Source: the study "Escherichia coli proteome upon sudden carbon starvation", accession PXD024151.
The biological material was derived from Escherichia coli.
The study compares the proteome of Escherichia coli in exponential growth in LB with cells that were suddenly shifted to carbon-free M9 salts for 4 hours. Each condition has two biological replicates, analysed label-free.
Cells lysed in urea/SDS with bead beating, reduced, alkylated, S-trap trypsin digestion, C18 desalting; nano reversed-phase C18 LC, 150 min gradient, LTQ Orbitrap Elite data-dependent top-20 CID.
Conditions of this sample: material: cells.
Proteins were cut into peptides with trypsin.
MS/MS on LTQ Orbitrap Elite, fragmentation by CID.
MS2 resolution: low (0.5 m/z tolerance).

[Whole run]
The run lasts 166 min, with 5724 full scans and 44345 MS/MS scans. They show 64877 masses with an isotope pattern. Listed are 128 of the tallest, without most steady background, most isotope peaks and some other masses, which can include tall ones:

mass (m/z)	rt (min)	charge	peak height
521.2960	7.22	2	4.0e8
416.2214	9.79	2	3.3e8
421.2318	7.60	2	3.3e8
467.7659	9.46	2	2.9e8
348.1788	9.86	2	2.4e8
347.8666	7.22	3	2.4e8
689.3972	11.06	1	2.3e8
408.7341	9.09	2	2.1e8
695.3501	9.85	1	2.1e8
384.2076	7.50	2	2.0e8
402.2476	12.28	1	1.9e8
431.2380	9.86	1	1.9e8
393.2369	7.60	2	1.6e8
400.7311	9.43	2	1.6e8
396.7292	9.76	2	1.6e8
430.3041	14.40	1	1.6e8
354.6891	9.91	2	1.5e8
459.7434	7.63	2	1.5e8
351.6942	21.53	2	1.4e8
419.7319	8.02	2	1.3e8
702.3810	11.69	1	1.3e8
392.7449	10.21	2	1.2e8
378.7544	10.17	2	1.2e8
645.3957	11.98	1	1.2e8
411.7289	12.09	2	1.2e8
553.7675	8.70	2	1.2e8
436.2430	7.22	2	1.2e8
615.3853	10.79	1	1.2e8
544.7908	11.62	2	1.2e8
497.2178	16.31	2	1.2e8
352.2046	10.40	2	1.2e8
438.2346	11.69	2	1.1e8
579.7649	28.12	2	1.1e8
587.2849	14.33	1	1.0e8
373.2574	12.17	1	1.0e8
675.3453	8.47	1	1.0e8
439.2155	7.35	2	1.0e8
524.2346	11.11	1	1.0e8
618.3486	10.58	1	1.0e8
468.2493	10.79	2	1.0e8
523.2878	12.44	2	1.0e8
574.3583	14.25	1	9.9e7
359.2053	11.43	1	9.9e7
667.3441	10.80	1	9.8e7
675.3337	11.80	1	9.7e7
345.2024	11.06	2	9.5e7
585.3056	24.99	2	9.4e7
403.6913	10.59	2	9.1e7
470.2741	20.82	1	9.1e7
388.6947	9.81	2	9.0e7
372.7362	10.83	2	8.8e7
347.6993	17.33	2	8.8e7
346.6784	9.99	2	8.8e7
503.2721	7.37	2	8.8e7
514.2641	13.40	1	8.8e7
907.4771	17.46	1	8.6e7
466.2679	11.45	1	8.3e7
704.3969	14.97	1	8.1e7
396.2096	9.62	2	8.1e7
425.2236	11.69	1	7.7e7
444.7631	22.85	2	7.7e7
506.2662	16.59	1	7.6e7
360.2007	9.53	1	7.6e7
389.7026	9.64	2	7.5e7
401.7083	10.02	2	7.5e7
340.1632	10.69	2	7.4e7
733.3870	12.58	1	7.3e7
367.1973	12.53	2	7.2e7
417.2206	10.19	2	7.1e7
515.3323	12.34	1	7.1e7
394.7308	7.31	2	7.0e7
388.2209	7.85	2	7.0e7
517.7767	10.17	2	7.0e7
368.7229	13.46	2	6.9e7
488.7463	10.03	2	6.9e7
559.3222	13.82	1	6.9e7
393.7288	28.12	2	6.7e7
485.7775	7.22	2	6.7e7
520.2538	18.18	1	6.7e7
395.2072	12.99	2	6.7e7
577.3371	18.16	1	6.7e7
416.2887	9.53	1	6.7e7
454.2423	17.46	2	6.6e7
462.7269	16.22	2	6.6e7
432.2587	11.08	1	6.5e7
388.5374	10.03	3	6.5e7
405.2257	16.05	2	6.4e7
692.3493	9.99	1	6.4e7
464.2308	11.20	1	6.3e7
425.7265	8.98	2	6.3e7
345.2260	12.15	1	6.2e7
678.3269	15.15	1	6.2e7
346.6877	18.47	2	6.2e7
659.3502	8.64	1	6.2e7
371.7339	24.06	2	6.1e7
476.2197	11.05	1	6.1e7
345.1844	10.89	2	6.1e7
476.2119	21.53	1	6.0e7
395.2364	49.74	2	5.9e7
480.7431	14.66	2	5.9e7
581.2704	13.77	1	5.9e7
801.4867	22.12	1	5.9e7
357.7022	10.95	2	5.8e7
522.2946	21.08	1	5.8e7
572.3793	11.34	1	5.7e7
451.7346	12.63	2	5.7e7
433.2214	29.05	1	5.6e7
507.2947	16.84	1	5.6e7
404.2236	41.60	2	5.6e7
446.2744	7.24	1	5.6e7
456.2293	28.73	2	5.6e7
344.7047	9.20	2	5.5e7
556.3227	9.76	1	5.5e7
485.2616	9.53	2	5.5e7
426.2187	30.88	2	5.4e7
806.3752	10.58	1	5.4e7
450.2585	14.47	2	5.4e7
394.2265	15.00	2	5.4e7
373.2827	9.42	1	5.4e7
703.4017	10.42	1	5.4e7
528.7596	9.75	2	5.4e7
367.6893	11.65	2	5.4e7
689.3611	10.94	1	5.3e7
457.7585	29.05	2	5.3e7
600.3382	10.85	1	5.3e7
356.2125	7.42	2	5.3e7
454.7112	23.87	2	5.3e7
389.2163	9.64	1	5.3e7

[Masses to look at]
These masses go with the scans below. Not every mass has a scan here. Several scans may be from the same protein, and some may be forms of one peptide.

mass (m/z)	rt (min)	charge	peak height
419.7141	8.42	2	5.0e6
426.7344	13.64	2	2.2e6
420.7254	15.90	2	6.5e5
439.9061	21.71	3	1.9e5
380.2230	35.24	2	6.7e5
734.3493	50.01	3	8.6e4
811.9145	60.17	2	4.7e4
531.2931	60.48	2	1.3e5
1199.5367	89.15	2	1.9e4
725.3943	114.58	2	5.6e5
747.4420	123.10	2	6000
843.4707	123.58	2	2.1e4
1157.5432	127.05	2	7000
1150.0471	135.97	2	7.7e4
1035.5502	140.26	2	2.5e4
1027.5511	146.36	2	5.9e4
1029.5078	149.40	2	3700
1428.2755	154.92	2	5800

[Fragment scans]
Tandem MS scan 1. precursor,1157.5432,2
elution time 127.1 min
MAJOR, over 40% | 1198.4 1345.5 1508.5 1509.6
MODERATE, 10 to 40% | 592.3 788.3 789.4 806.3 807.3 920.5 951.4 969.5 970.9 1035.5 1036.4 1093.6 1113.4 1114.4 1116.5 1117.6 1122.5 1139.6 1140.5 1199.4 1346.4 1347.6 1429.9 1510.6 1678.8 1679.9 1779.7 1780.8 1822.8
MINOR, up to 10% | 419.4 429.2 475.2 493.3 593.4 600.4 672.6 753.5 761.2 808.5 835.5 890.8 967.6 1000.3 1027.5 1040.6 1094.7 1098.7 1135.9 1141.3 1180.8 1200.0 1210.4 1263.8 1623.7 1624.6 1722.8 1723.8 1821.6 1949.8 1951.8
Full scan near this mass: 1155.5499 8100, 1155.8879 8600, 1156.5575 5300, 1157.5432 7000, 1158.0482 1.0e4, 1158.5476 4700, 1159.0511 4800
Peptide candidates:
  SNYAVTGLYFYDNDVVQM[Oxidation]AK, high, 99%
Protein: Glucose-1-phosphate thymidylyltransferase 1 (rfbA, P37744)
Annotated peaks: 1508.5 [y12] | 1345.5 [y11] | 1509.6 [y12 M+1] | 1198.4 [y10] | 1346.4 [y11 M+1] | 1116.5 [b10] | 1779.7 [y15] | 1035.5 [y9] | 969.5 [b9] | 806.3 [y7 or b8] | 1678.8 [y14] | 1780.8 [y15 M+1] | 920.5 [y8] | 1117.6 [b10 M+1] | 592.3 [y5] | 1679.9 [y14 M+1] | 1199.4 [y10 M+1] | 788.3 [y7-18 or b8-18] | 951.4 [b9-18] | 1722.8 [b15] | 1623.7 [b14] | 1821.6 [b16] | 1949.8 [y17 or b17] | 493.3 [y4] | 1723.8 [b15 M+1] | 593.4 [y5 M+1] | 890.8 [y15^2] | 475.2 [y4-18] | 1624.6 [b14 M+1]

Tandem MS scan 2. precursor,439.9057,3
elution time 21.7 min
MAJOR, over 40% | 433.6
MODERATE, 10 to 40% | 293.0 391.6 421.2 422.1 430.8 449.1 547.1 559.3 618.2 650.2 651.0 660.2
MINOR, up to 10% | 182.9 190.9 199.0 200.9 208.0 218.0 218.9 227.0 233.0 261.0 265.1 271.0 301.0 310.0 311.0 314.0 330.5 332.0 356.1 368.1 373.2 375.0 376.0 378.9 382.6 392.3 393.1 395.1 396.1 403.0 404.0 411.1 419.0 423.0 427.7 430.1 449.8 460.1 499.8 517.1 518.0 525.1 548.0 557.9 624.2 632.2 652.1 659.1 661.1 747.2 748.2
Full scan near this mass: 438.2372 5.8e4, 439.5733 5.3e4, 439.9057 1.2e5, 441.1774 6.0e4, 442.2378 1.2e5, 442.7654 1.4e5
Peptide candidates: not identified

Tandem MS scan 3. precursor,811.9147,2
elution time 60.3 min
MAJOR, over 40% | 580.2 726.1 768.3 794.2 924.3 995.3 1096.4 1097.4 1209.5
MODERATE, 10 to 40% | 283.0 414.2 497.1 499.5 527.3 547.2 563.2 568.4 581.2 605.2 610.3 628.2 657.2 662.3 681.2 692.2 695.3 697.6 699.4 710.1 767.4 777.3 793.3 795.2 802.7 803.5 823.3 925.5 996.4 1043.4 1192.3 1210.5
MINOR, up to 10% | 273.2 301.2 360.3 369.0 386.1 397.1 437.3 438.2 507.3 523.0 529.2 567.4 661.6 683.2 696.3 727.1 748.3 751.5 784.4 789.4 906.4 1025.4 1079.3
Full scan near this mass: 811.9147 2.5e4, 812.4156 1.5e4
Peptide candidates:
  GDGAILTATQN[Deamidated]GYGKR, high, 99%
Protein: DNA gyrase subunit A (gyrA, P0AES4)
Annotated peaks: 1096.4 [y10] | 580.2 [y5] | 995.3 [y9] | 1209.5 [y11] | 1097.4 [y10 M+1] | 924.3 [y8] | 726.1 [y14^2] | 996.4 [y9 M+1] | 695.3 [y6] | 1210.5 [y11 M+1] | 802.7 [parent-18^2] | 581.2 [y5 M+1] | 1043.4 [b11] | 605.2 [y11^2] | 628.2 [b7] | 925.5 [y8 M+1] | 699.4 [b8] | 414.2 [b5] | 823.3 [y7] | 283.0 [b4-18] | 681.2 [b8-18] | 696.3 [y6 M+1] | 1025.4 [b11-18] | 523.0 [y4] | 386.1 [a5] | 1079.3 [y10-17]

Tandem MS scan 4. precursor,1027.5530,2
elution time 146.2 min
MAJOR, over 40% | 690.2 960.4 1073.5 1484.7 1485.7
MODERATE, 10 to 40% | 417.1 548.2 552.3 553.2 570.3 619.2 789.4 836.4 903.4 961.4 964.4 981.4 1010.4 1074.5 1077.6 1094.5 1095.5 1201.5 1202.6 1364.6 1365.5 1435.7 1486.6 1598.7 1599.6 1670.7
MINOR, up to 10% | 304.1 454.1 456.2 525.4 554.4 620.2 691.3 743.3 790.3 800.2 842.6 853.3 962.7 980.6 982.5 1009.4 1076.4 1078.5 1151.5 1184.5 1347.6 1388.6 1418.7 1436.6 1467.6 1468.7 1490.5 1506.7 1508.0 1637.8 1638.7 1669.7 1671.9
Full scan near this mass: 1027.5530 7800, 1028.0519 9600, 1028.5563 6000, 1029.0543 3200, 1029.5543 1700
Peptide candidates:
  TALVANPWQLGNVAAMLER, high, 99%
Protein: DNA gyrase subunit A (gyrA, P0AES4)
Annotated peaks: 1484.7 [y13] | 1485.7 [y13 M+1] | 960.4 [y9] | 690.2 [y6] | 1073.5 [y10] | 961.4 [y9 M+1] | 553.2 [b6-17] | 1598.7 [y14] | 548.2 [y4] | 619.2 [y5] | 1074.5 [y10 M+1] | 1201.5 [y11] | 1094.5 [b10] | 1364.6 [b13] | 1202.6 [y11 M+1] | 1599.6 [y14 M+1] | 903.4 [y8] | 836.4 [b8-17] | 981.4 [b9] | 417.1 [y3] | 1435.7 [b14] | 570.3 [b6] | 552.3 [b6-18] | 789.4 [y7] | 1095.5 [b10 M+1] | 1365.5 [b13 M+1] | 964.4 [b9-17] | 620.2 [y5 M+1] | 691.3 [y6 M+1] | 982.5 [b9 M+1] | 1638.7 [b16 M+1] | 1669.7 [y15] | 1347.6 [b13-17] | 456.2 [b5] | 1637.8 [b16] | 1506.7 [b15] | 1184.5 [y11-17] | 1151.5 [b11] | 853.3 [b8] | 1467.6 [y13-17] | 743.3 [y13^2] | 790.3 [y7 M+1] | 1076.4 [b10-18] | 1418.7 [b14-17] | 1436.6 [b14 M+1] | 554.4 [b6-17 M+1] | 304.1 [y2] | 1468.7 [y13-17 M+1]

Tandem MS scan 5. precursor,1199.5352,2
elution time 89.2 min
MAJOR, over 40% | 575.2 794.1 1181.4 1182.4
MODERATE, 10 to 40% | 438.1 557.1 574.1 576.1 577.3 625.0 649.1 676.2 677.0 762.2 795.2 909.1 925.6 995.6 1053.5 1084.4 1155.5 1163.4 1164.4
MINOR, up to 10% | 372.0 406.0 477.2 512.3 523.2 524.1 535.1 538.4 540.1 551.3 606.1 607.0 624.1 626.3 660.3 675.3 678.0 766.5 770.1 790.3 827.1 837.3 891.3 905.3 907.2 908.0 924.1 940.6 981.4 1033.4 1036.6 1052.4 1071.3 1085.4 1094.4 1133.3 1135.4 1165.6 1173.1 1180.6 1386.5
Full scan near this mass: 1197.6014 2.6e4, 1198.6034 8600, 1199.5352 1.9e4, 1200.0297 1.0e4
Peptide candidates: unassigned

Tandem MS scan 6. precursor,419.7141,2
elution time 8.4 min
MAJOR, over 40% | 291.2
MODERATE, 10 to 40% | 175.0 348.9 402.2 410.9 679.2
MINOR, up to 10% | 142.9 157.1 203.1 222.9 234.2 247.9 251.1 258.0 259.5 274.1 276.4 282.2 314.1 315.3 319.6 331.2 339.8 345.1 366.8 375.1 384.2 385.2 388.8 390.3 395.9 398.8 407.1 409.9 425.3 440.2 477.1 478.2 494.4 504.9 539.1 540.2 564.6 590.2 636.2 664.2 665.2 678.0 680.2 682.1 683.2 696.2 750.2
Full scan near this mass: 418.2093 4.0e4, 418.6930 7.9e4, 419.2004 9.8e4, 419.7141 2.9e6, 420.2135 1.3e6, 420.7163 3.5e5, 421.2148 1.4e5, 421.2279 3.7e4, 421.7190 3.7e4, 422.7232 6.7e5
Peptide candidates:
  AADSYRR, high, 99%
Protein: Isoleucine--tRNA ligase (ileS, P00956)
Annotated peaks: 291.2 [y4^2] | 410.9 [parent-18^2] | 175.0 [y1] | 679.2 [y5-17] | 348.9 [y5^2] | 664.2 [b6] | 384.2 [y6^2] | 477.1 [y3-17] | 680.2 [y5-17 M+1] | 314.1 [y2-17] | 636.2 [a6] | 142.9 [b2] | 258.0 [b3] | 665.2 [b6 M+1] | 331.2 [y2] | 750.2 [y6-17] | 696.2 [y5] | 478.2 [y3-17 M+1]

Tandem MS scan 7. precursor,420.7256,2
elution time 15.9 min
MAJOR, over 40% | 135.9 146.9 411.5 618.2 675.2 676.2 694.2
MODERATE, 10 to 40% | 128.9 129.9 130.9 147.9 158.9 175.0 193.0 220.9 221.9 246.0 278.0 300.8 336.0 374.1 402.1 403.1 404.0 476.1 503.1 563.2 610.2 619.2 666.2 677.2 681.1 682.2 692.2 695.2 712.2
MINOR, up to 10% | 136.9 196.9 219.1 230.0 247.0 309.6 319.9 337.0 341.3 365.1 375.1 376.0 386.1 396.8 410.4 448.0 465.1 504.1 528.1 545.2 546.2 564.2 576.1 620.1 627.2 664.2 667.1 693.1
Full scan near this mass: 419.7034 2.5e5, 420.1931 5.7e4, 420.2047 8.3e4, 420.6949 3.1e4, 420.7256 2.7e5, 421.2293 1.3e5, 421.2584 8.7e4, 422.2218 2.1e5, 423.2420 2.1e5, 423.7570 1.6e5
Peptide candidates:
  GRVYSMK, high, 98%
Protein: DNA gyrase subunit A (gyrA, P0AES4)
Annotated peaks: 411.5 [parent-18^2] | 694.2 [b6] | 135.9 [immonium Y] | 146.9 [y1] | 563.2 [b5] | 695.2 [b6 M+1] | 129.9 [y1-17] | 128.9 [y1-18] | 476.1 [b4] | 610.2 [y5-17] | 278.0 [y2] | 627.2 [y5] | 564.2 [b5 M+1] | 545.2 [b5-18] | 365.1 [y3] | 196.9 [b2-17] | 528.1 [y4]

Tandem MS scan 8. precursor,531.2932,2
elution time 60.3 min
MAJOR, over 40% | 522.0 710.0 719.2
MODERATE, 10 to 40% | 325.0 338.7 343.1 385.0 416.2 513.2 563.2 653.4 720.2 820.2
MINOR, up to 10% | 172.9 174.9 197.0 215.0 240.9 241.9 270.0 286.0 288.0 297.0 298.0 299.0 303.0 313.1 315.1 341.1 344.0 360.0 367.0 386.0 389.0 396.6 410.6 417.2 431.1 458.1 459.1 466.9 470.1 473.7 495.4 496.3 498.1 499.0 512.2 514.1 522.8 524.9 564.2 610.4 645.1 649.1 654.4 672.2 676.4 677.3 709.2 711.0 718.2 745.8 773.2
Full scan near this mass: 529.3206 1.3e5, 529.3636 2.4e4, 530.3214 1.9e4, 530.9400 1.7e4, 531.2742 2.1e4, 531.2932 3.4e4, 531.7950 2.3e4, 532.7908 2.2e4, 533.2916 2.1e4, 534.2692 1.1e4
Peptide candidates:
  AGLTPYNVAR, high, 99%
Protein: 23S rRNA (uracil(747)-C(5))-methyltransferase RlmC (rlmC, P75817)
Annotated peaks: 719.2 [y6] | 522.0 [parent-18^2] | 343.1 [b4] | 720.2 [y6 M+1] | 325.0 [b4-18] | 820.2 [y7] | 410.6 [y7^2] | 241.9 [b3] | 174.9 [y1] | 315.1 [a4] | 459.1 [y4]

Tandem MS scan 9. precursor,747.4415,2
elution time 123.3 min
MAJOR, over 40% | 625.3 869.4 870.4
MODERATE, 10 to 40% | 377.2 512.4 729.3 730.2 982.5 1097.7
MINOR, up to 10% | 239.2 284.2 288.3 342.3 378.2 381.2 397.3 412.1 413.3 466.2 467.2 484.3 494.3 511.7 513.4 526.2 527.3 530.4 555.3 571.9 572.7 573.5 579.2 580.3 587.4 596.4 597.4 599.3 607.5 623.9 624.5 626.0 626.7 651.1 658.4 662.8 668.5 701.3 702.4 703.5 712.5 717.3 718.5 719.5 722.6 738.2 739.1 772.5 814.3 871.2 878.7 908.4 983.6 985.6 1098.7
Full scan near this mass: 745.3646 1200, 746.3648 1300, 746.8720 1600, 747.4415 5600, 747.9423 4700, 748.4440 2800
Peptide candidates:
  VALLDIPANGEIIR, high, 99%
Protein: Galactarate dehydratase (L-threo-forming) (garD, P39829)
Annotated peaks: 869.4 [y8] | 625.3 [b6] | 870.4 [y8 M+1] | 512.4 [b5] | 1097.7 [y10] | 982.5 [y9] | 494.3 [b5-18] | 284.2 [b3] | 587.4 [y5] | 983.6 [y9 M+1] | 772.5 [y7] | 484.3 [a5] | 607.5 [b6-18] | 397.3 [b4] | 1098.7 [y10 M+1] | 530.4 [y4] | 288.3 [y2] | 722.6 [b7] | 701.3 [y6]

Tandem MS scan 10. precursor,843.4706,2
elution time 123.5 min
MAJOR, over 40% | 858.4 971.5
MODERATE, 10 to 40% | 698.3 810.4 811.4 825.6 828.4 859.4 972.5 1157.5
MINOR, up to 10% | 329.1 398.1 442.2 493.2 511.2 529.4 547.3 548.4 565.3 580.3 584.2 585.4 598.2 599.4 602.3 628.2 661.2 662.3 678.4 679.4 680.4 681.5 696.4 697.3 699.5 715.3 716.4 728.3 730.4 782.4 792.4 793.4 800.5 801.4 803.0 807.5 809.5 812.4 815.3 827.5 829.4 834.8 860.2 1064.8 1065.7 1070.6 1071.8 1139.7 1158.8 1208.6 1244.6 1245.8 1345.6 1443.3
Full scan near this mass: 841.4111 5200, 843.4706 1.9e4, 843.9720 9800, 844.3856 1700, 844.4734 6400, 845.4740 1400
Peptide candidates:
  ILNTSSVIPVDGLCVR, high, 99%
Protein: Aspartate-semialdehyde dehydrogenase (asd, P0A9R0)
Annotated peaks: 858.4 [y8] | 971.5 [y9] | 859.4 [y8 M+1] | 828.4 [b8] | 811.4 [b8-17] | 810.4 [b8-18] | 972.5 [y9 M+1] | 698.3 [b7-17] | 1157.5 [y11] | 1070.6 [y10] | 697.3 [b7-18] | 715.3 [b7] | 829.4 [b8 M+1] | 1244.6 [y12] | 547.3 [y5] | 662.3 [y6] | 812.4 [b8-17 M+1] | 511.2 [b5-18] | 1245.8 [y12 M+1] | 598.2 [b6-18] | 730.4 [y14^2] | 800.5 [a8] | 716.4 [b7 M+1] | 548.4 [y5 M+1]

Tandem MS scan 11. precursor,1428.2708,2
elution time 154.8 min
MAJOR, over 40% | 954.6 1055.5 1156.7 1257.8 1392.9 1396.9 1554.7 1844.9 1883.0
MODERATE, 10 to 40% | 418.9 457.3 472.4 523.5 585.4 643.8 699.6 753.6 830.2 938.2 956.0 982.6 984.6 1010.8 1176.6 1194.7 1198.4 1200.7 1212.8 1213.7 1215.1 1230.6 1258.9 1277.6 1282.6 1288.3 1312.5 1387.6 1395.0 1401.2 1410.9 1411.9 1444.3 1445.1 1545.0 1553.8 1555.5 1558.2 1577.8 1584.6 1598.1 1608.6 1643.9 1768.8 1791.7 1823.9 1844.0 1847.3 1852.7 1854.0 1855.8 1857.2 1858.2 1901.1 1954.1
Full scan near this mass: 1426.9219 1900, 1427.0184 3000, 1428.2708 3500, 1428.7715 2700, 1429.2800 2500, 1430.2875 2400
Peptide candidates:
  FAVSNVNGPISLVIWTTTPWTLPANR isolated at M+1, fairly high, 90%
Protein: Isoleucine--tRNA ligase (ileS, P00956)
Annotated peaks: 954.6 [y8] | 1055.5 [y9] | 1156.7 [y10] | 1883.0 [b18-18] | 1257.8 [y11] | 1598.1 [b15] | 1411.9 [b14] | 982.6 [b10-17] | 457.3 [y4] | 1901.1 [b18] | 1258.9 [y11 M+1] | 1768.8 [y15]

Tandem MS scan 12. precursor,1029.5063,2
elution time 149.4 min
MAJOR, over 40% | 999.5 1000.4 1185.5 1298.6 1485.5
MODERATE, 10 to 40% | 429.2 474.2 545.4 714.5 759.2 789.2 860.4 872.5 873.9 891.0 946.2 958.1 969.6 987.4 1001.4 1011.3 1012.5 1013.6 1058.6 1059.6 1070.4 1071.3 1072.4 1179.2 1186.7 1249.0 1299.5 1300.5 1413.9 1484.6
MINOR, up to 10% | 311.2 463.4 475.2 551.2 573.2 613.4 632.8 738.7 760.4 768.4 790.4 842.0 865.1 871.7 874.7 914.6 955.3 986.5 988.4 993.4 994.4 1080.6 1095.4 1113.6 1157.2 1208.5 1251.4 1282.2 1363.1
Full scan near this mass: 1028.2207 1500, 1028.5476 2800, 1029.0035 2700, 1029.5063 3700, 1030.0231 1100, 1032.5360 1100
Peptide candidates:
  YFYVWLDAPIGYMGSFK isolated at M+1, high, 99%
Protein: Methionine--tRNA ligase (metG, P00959)
Annotated peaks: 999.5 [y9] | 1185.5 [y11] | 1298.6 [y12] | 1000.4 [y9 M+1] | 1484.6 [y13] | 1070.4 [y10] | 759.2 [b5] | 872.5 [b6] | 1058.6 [b8] | 1299.5 [y12 M+1] | 789.2 [y7] | 474.2 [b3] | 1059.6 [b8 M+1] | 1186.7 [y11 M+1] | 969.6 [b7-18] | 873.9 [y15^2] | 545.4 [a4] | 987.4 [b7] | 551.2 [y5-18] | 760.4 [b5 M+1] | 311.2 [b2] | 865.1 [y15-18^2] | 790.4 [y7 M+1] | 988.4 [b7 M+1] | 475.2 [b3 M+1] | 573.2 [b4]

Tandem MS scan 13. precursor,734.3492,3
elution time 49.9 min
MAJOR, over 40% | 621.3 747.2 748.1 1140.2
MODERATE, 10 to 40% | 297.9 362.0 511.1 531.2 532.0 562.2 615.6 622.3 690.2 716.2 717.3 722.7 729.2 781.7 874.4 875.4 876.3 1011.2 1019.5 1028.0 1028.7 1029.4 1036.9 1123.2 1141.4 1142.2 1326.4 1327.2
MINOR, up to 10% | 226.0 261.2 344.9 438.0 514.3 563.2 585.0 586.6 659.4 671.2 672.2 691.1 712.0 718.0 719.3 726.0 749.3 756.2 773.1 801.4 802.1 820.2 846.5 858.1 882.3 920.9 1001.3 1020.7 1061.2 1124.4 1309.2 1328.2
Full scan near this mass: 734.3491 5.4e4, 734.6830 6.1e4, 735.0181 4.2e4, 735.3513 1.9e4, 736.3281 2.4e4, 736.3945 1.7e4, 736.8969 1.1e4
Peptide candidates:
  [Gln->pyro-Glu]-QLDNGQSREEWKGQAETNK, high, 99%
Protein: Aspartate-semialdehyde dehydrogenase (asd, P0A9R0)
Annotated peaks: 747.2 [y7] | 1140.2 [b10] | 748.1 [y7 M+1] | 621.3 [y16^3] | 1326.4 [b11] | 531.2 [y9^2] | 875.4 [y8] | 1327.2 [b11 M+1] | 1028.0 [b18^2] | 362.0 [y3] | 1011.2 [b9] | 562.2 [y5] | 876.3 [y8 M+1] | 874.4 [y15^2] | 781.7 [y13^2] | 511.1 [b5] | 729.2 [y7-18 or y12-18^2] | 690.2 [y6] | 438.0 [y8^2] | 882.3 [b8] | 726.0 [b7] | 820.2 [b14^2] | 261.2 [y2] | 563.2 [y5 M+1] | 586.6 [y10-18^2] | 756.2 [b13^2] | 1061.2 [y9]

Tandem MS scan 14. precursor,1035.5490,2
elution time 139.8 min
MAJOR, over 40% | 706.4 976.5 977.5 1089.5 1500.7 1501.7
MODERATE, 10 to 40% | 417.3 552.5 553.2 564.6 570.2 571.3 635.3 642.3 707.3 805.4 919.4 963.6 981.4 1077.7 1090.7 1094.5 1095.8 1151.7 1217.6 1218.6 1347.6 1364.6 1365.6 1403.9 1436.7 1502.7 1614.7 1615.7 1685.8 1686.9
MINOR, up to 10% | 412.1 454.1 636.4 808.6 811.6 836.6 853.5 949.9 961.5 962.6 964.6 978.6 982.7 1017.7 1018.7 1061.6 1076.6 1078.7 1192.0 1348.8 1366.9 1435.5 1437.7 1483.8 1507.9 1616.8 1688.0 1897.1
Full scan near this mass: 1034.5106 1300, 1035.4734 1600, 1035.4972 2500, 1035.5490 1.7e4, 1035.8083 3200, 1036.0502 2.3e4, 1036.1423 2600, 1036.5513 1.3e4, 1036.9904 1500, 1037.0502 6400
Against scan 4, this peptide measures about 15.99 Da heavier. Recurring here: that scan's b6, b8, b9, b10, b11, b13 and y3. Moved by the same mass: scan 4's y5 to 635.3, y6 to 706.4, y7 to 805.4, y8 to 919.4, y9 to 976.5.
Peptide candidates:
  TALVANPWQLGNVAAM[Oxidation]LER, high, 99%
Protein: DNA gyrase subunit A (gyrA, P0AES4)
Annotated peaks: 1500.7 [y13] | 976.5 [y9] | 1501.7 [y13 M+1] | 706.4 [y6] | 1089.5 [y10] | 977.5 [y9 M+1] | 635.3 [y5] | 1094.5 [b10] | 1217.6 [y11] | 1614.7 [y14] | 1364.6 [b13] | 1615.7 [y14 M+1] | 553.2 [b6-17] | 981.4 [b9] | 707.3 [y6 M+1] | 919.4 [y8] | 805.4 [y7] | 1218.6 [y11 M+1] | 570.2 [b6] | 1403.9 [y12] | 1365.6 [b13 M+1] | 1686.9 [y15 M+1] | 1151.7 [b11] | 1685.8 [y15] | 1347.6 [b13-17] | 417.3 [y3] | 853.5 [b8] | 1348.8 [b13-17 M+1] | 1076.6 [b10-18] | 636.4 [y5 M+1] | 1483.8 [y13-17] | 949.9 [y17^2] | 836.6 [b8-17]

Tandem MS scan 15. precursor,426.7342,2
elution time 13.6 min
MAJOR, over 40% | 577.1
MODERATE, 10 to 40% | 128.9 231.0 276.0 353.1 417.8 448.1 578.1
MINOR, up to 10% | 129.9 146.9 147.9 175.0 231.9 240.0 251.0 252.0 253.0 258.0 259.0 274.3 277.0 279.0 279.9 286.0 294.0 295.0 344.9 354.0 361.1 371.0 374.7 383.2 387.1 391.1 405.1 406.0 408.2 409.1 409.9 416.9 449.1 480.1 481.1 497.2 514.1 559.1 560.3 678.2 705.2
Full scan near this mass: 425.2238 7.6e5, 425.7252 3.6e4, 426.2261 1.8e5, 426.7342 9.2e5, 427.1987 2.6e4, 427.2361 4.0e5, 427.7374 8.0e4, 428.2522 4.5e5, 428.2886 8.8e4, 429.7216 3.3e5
Peptide candidates:
  FKESSVR, high, 99%
Protein: DNA gyrase subunit A (gyrA, P0AES4)
Annotated peaks: 577.1 [y5] | 276.0 [b2] | 578.1 [y5 M+1] | 448.1 [y4] | 353.1 [y6^2] | 417.8 [parent-18^2] | 405.1 [b3] | 449.1 [y4 M+1] | 559.1 [y5-18] | 361.1 [y3] | 259.0 [b2-17] | 387.1 [b3-18] | 175.0 [y1] | 258.0 [b2-18] | 406.0 [b3 M+1] | 560.3 [y5-18 M+1]

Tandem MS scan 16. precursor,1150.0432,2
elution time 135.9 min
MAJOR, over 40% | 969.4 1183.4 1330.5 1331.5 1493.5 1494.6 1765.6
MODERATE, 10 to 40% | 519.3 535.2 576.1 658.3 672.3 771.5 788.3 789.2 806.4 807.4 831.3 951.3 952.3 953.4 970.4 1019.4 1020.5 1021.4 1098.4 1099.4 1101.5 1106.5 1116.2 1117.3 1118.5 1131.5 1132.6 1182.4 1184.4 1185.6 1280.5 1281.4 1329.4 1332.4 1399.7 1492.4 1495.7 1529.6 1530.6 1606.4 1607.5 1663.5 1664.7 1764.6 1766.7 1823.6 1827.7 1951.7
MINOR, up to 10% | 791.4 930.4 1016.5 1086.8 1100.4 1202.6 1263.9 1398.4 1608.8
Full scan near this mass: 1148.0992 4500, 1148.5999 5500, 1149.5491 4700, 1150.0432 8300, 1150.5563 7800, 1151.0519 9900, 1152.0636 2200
Peptide candidates:
  SNYAVTGLYFYDN[Deamidated]DVVQMAK, very low, 30%
  SNYAVTGLYFYDNDVVQ[Deamidated]MAK, very low, 15%
  none of these, low, 55%
Protein: Glucose-1-phosphate thymidylyltransferase 1 (rfbA, P37744), if the peptide is right
Annotated peaks, assuming the first: 1493.5 [y12] | 1330.5 [y11] | 1331.5 [y11 M+1] | 969.4 [b9] | 1183.4 [y10] | 1184.4 [y10 M+1] | 1492.4 [b13-17] | 1099.4 [b10-17] | 789.2 [b8-17] | 1764.6 [y15] | 1663.5 [y14] | 1607.5 [b14-17] | 952.3 [b9-17] | 1098.4 [b10-18] | 788.3 [b8-18] | 806.4 [b8] | 535.2 [b5] | 1116.2 [b10] | 658.3 [y6-17] | 1106.5 [y19^2] | 1606.4 [y13 or b14-18] | 970.4 [b9 M+1] | 951.3 [b9-18] | 576.1 [y5] | 1100.4 [b10-17 M+1]

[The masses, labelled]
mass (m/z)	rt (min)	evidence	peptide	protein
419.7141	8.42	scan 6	AADSYRR	ileS
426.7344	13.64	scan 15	FKESSVR	gyrA
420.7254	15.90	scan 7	GRVYSMK	gyrA
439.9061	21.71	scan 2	no label	-
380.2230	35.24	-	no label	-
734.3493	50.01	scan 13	[Gln->pyro-Glu]-QLDNGQSREEWKGQAETNK	asd
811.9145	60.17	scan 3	GDGAILTATQN[Deamidated]GYGKR	gyrA
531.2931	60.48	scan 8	AGLTPYNVAR	rlmC
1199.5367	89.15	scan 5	no label	-
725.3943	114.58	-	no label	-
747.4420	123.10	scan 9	VALLDIPANGEIIR	garD
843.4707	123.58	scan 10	ILNTSSVIPVDGLCVR	asd
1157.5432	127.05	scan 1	SNYAVTGLYFYDNDVVQM[Oxidation]AK	rfbA
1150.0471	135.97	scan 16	SNYAVTGLYFYDN[Deamidated]DVVQMAK (only a guess)	rfbA, if the peptide is right
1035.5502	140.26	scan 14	TALVANPWQLGNVAAM[Oxidation]LER	gyrA
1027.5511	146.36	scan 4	TALVANPWQLGNVAAMLER	gyrA
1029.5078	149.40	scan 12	YFYVWLDAPIGYMGSFK isolated at M+1	metG
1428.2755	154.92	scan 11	FAVSNVNGPISLVIWTTTPWTLPANR isolated at M+1	ileS

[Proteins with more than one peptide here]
- Scans 3, 4, 7, 14 and 15: 4 peptides of DNA gyrase subunit A (gyrA, P0AES4). These scans cover residues 408-426, 597-603, 706-712 and 740-755 of its 875 residues.
- Scans 6 and 11: 2 peptides of Isoleucine--tRNA ligase (ileS, P00956). These scans cover residues 226-251 and 648-654 of its 938 residues.
- Scans 10 and 13: 2 peptides of Aspartate-semialdehyde dehydrogenase (asd, P0A9R0). These scans cover residues 233-267 of its 367 residues.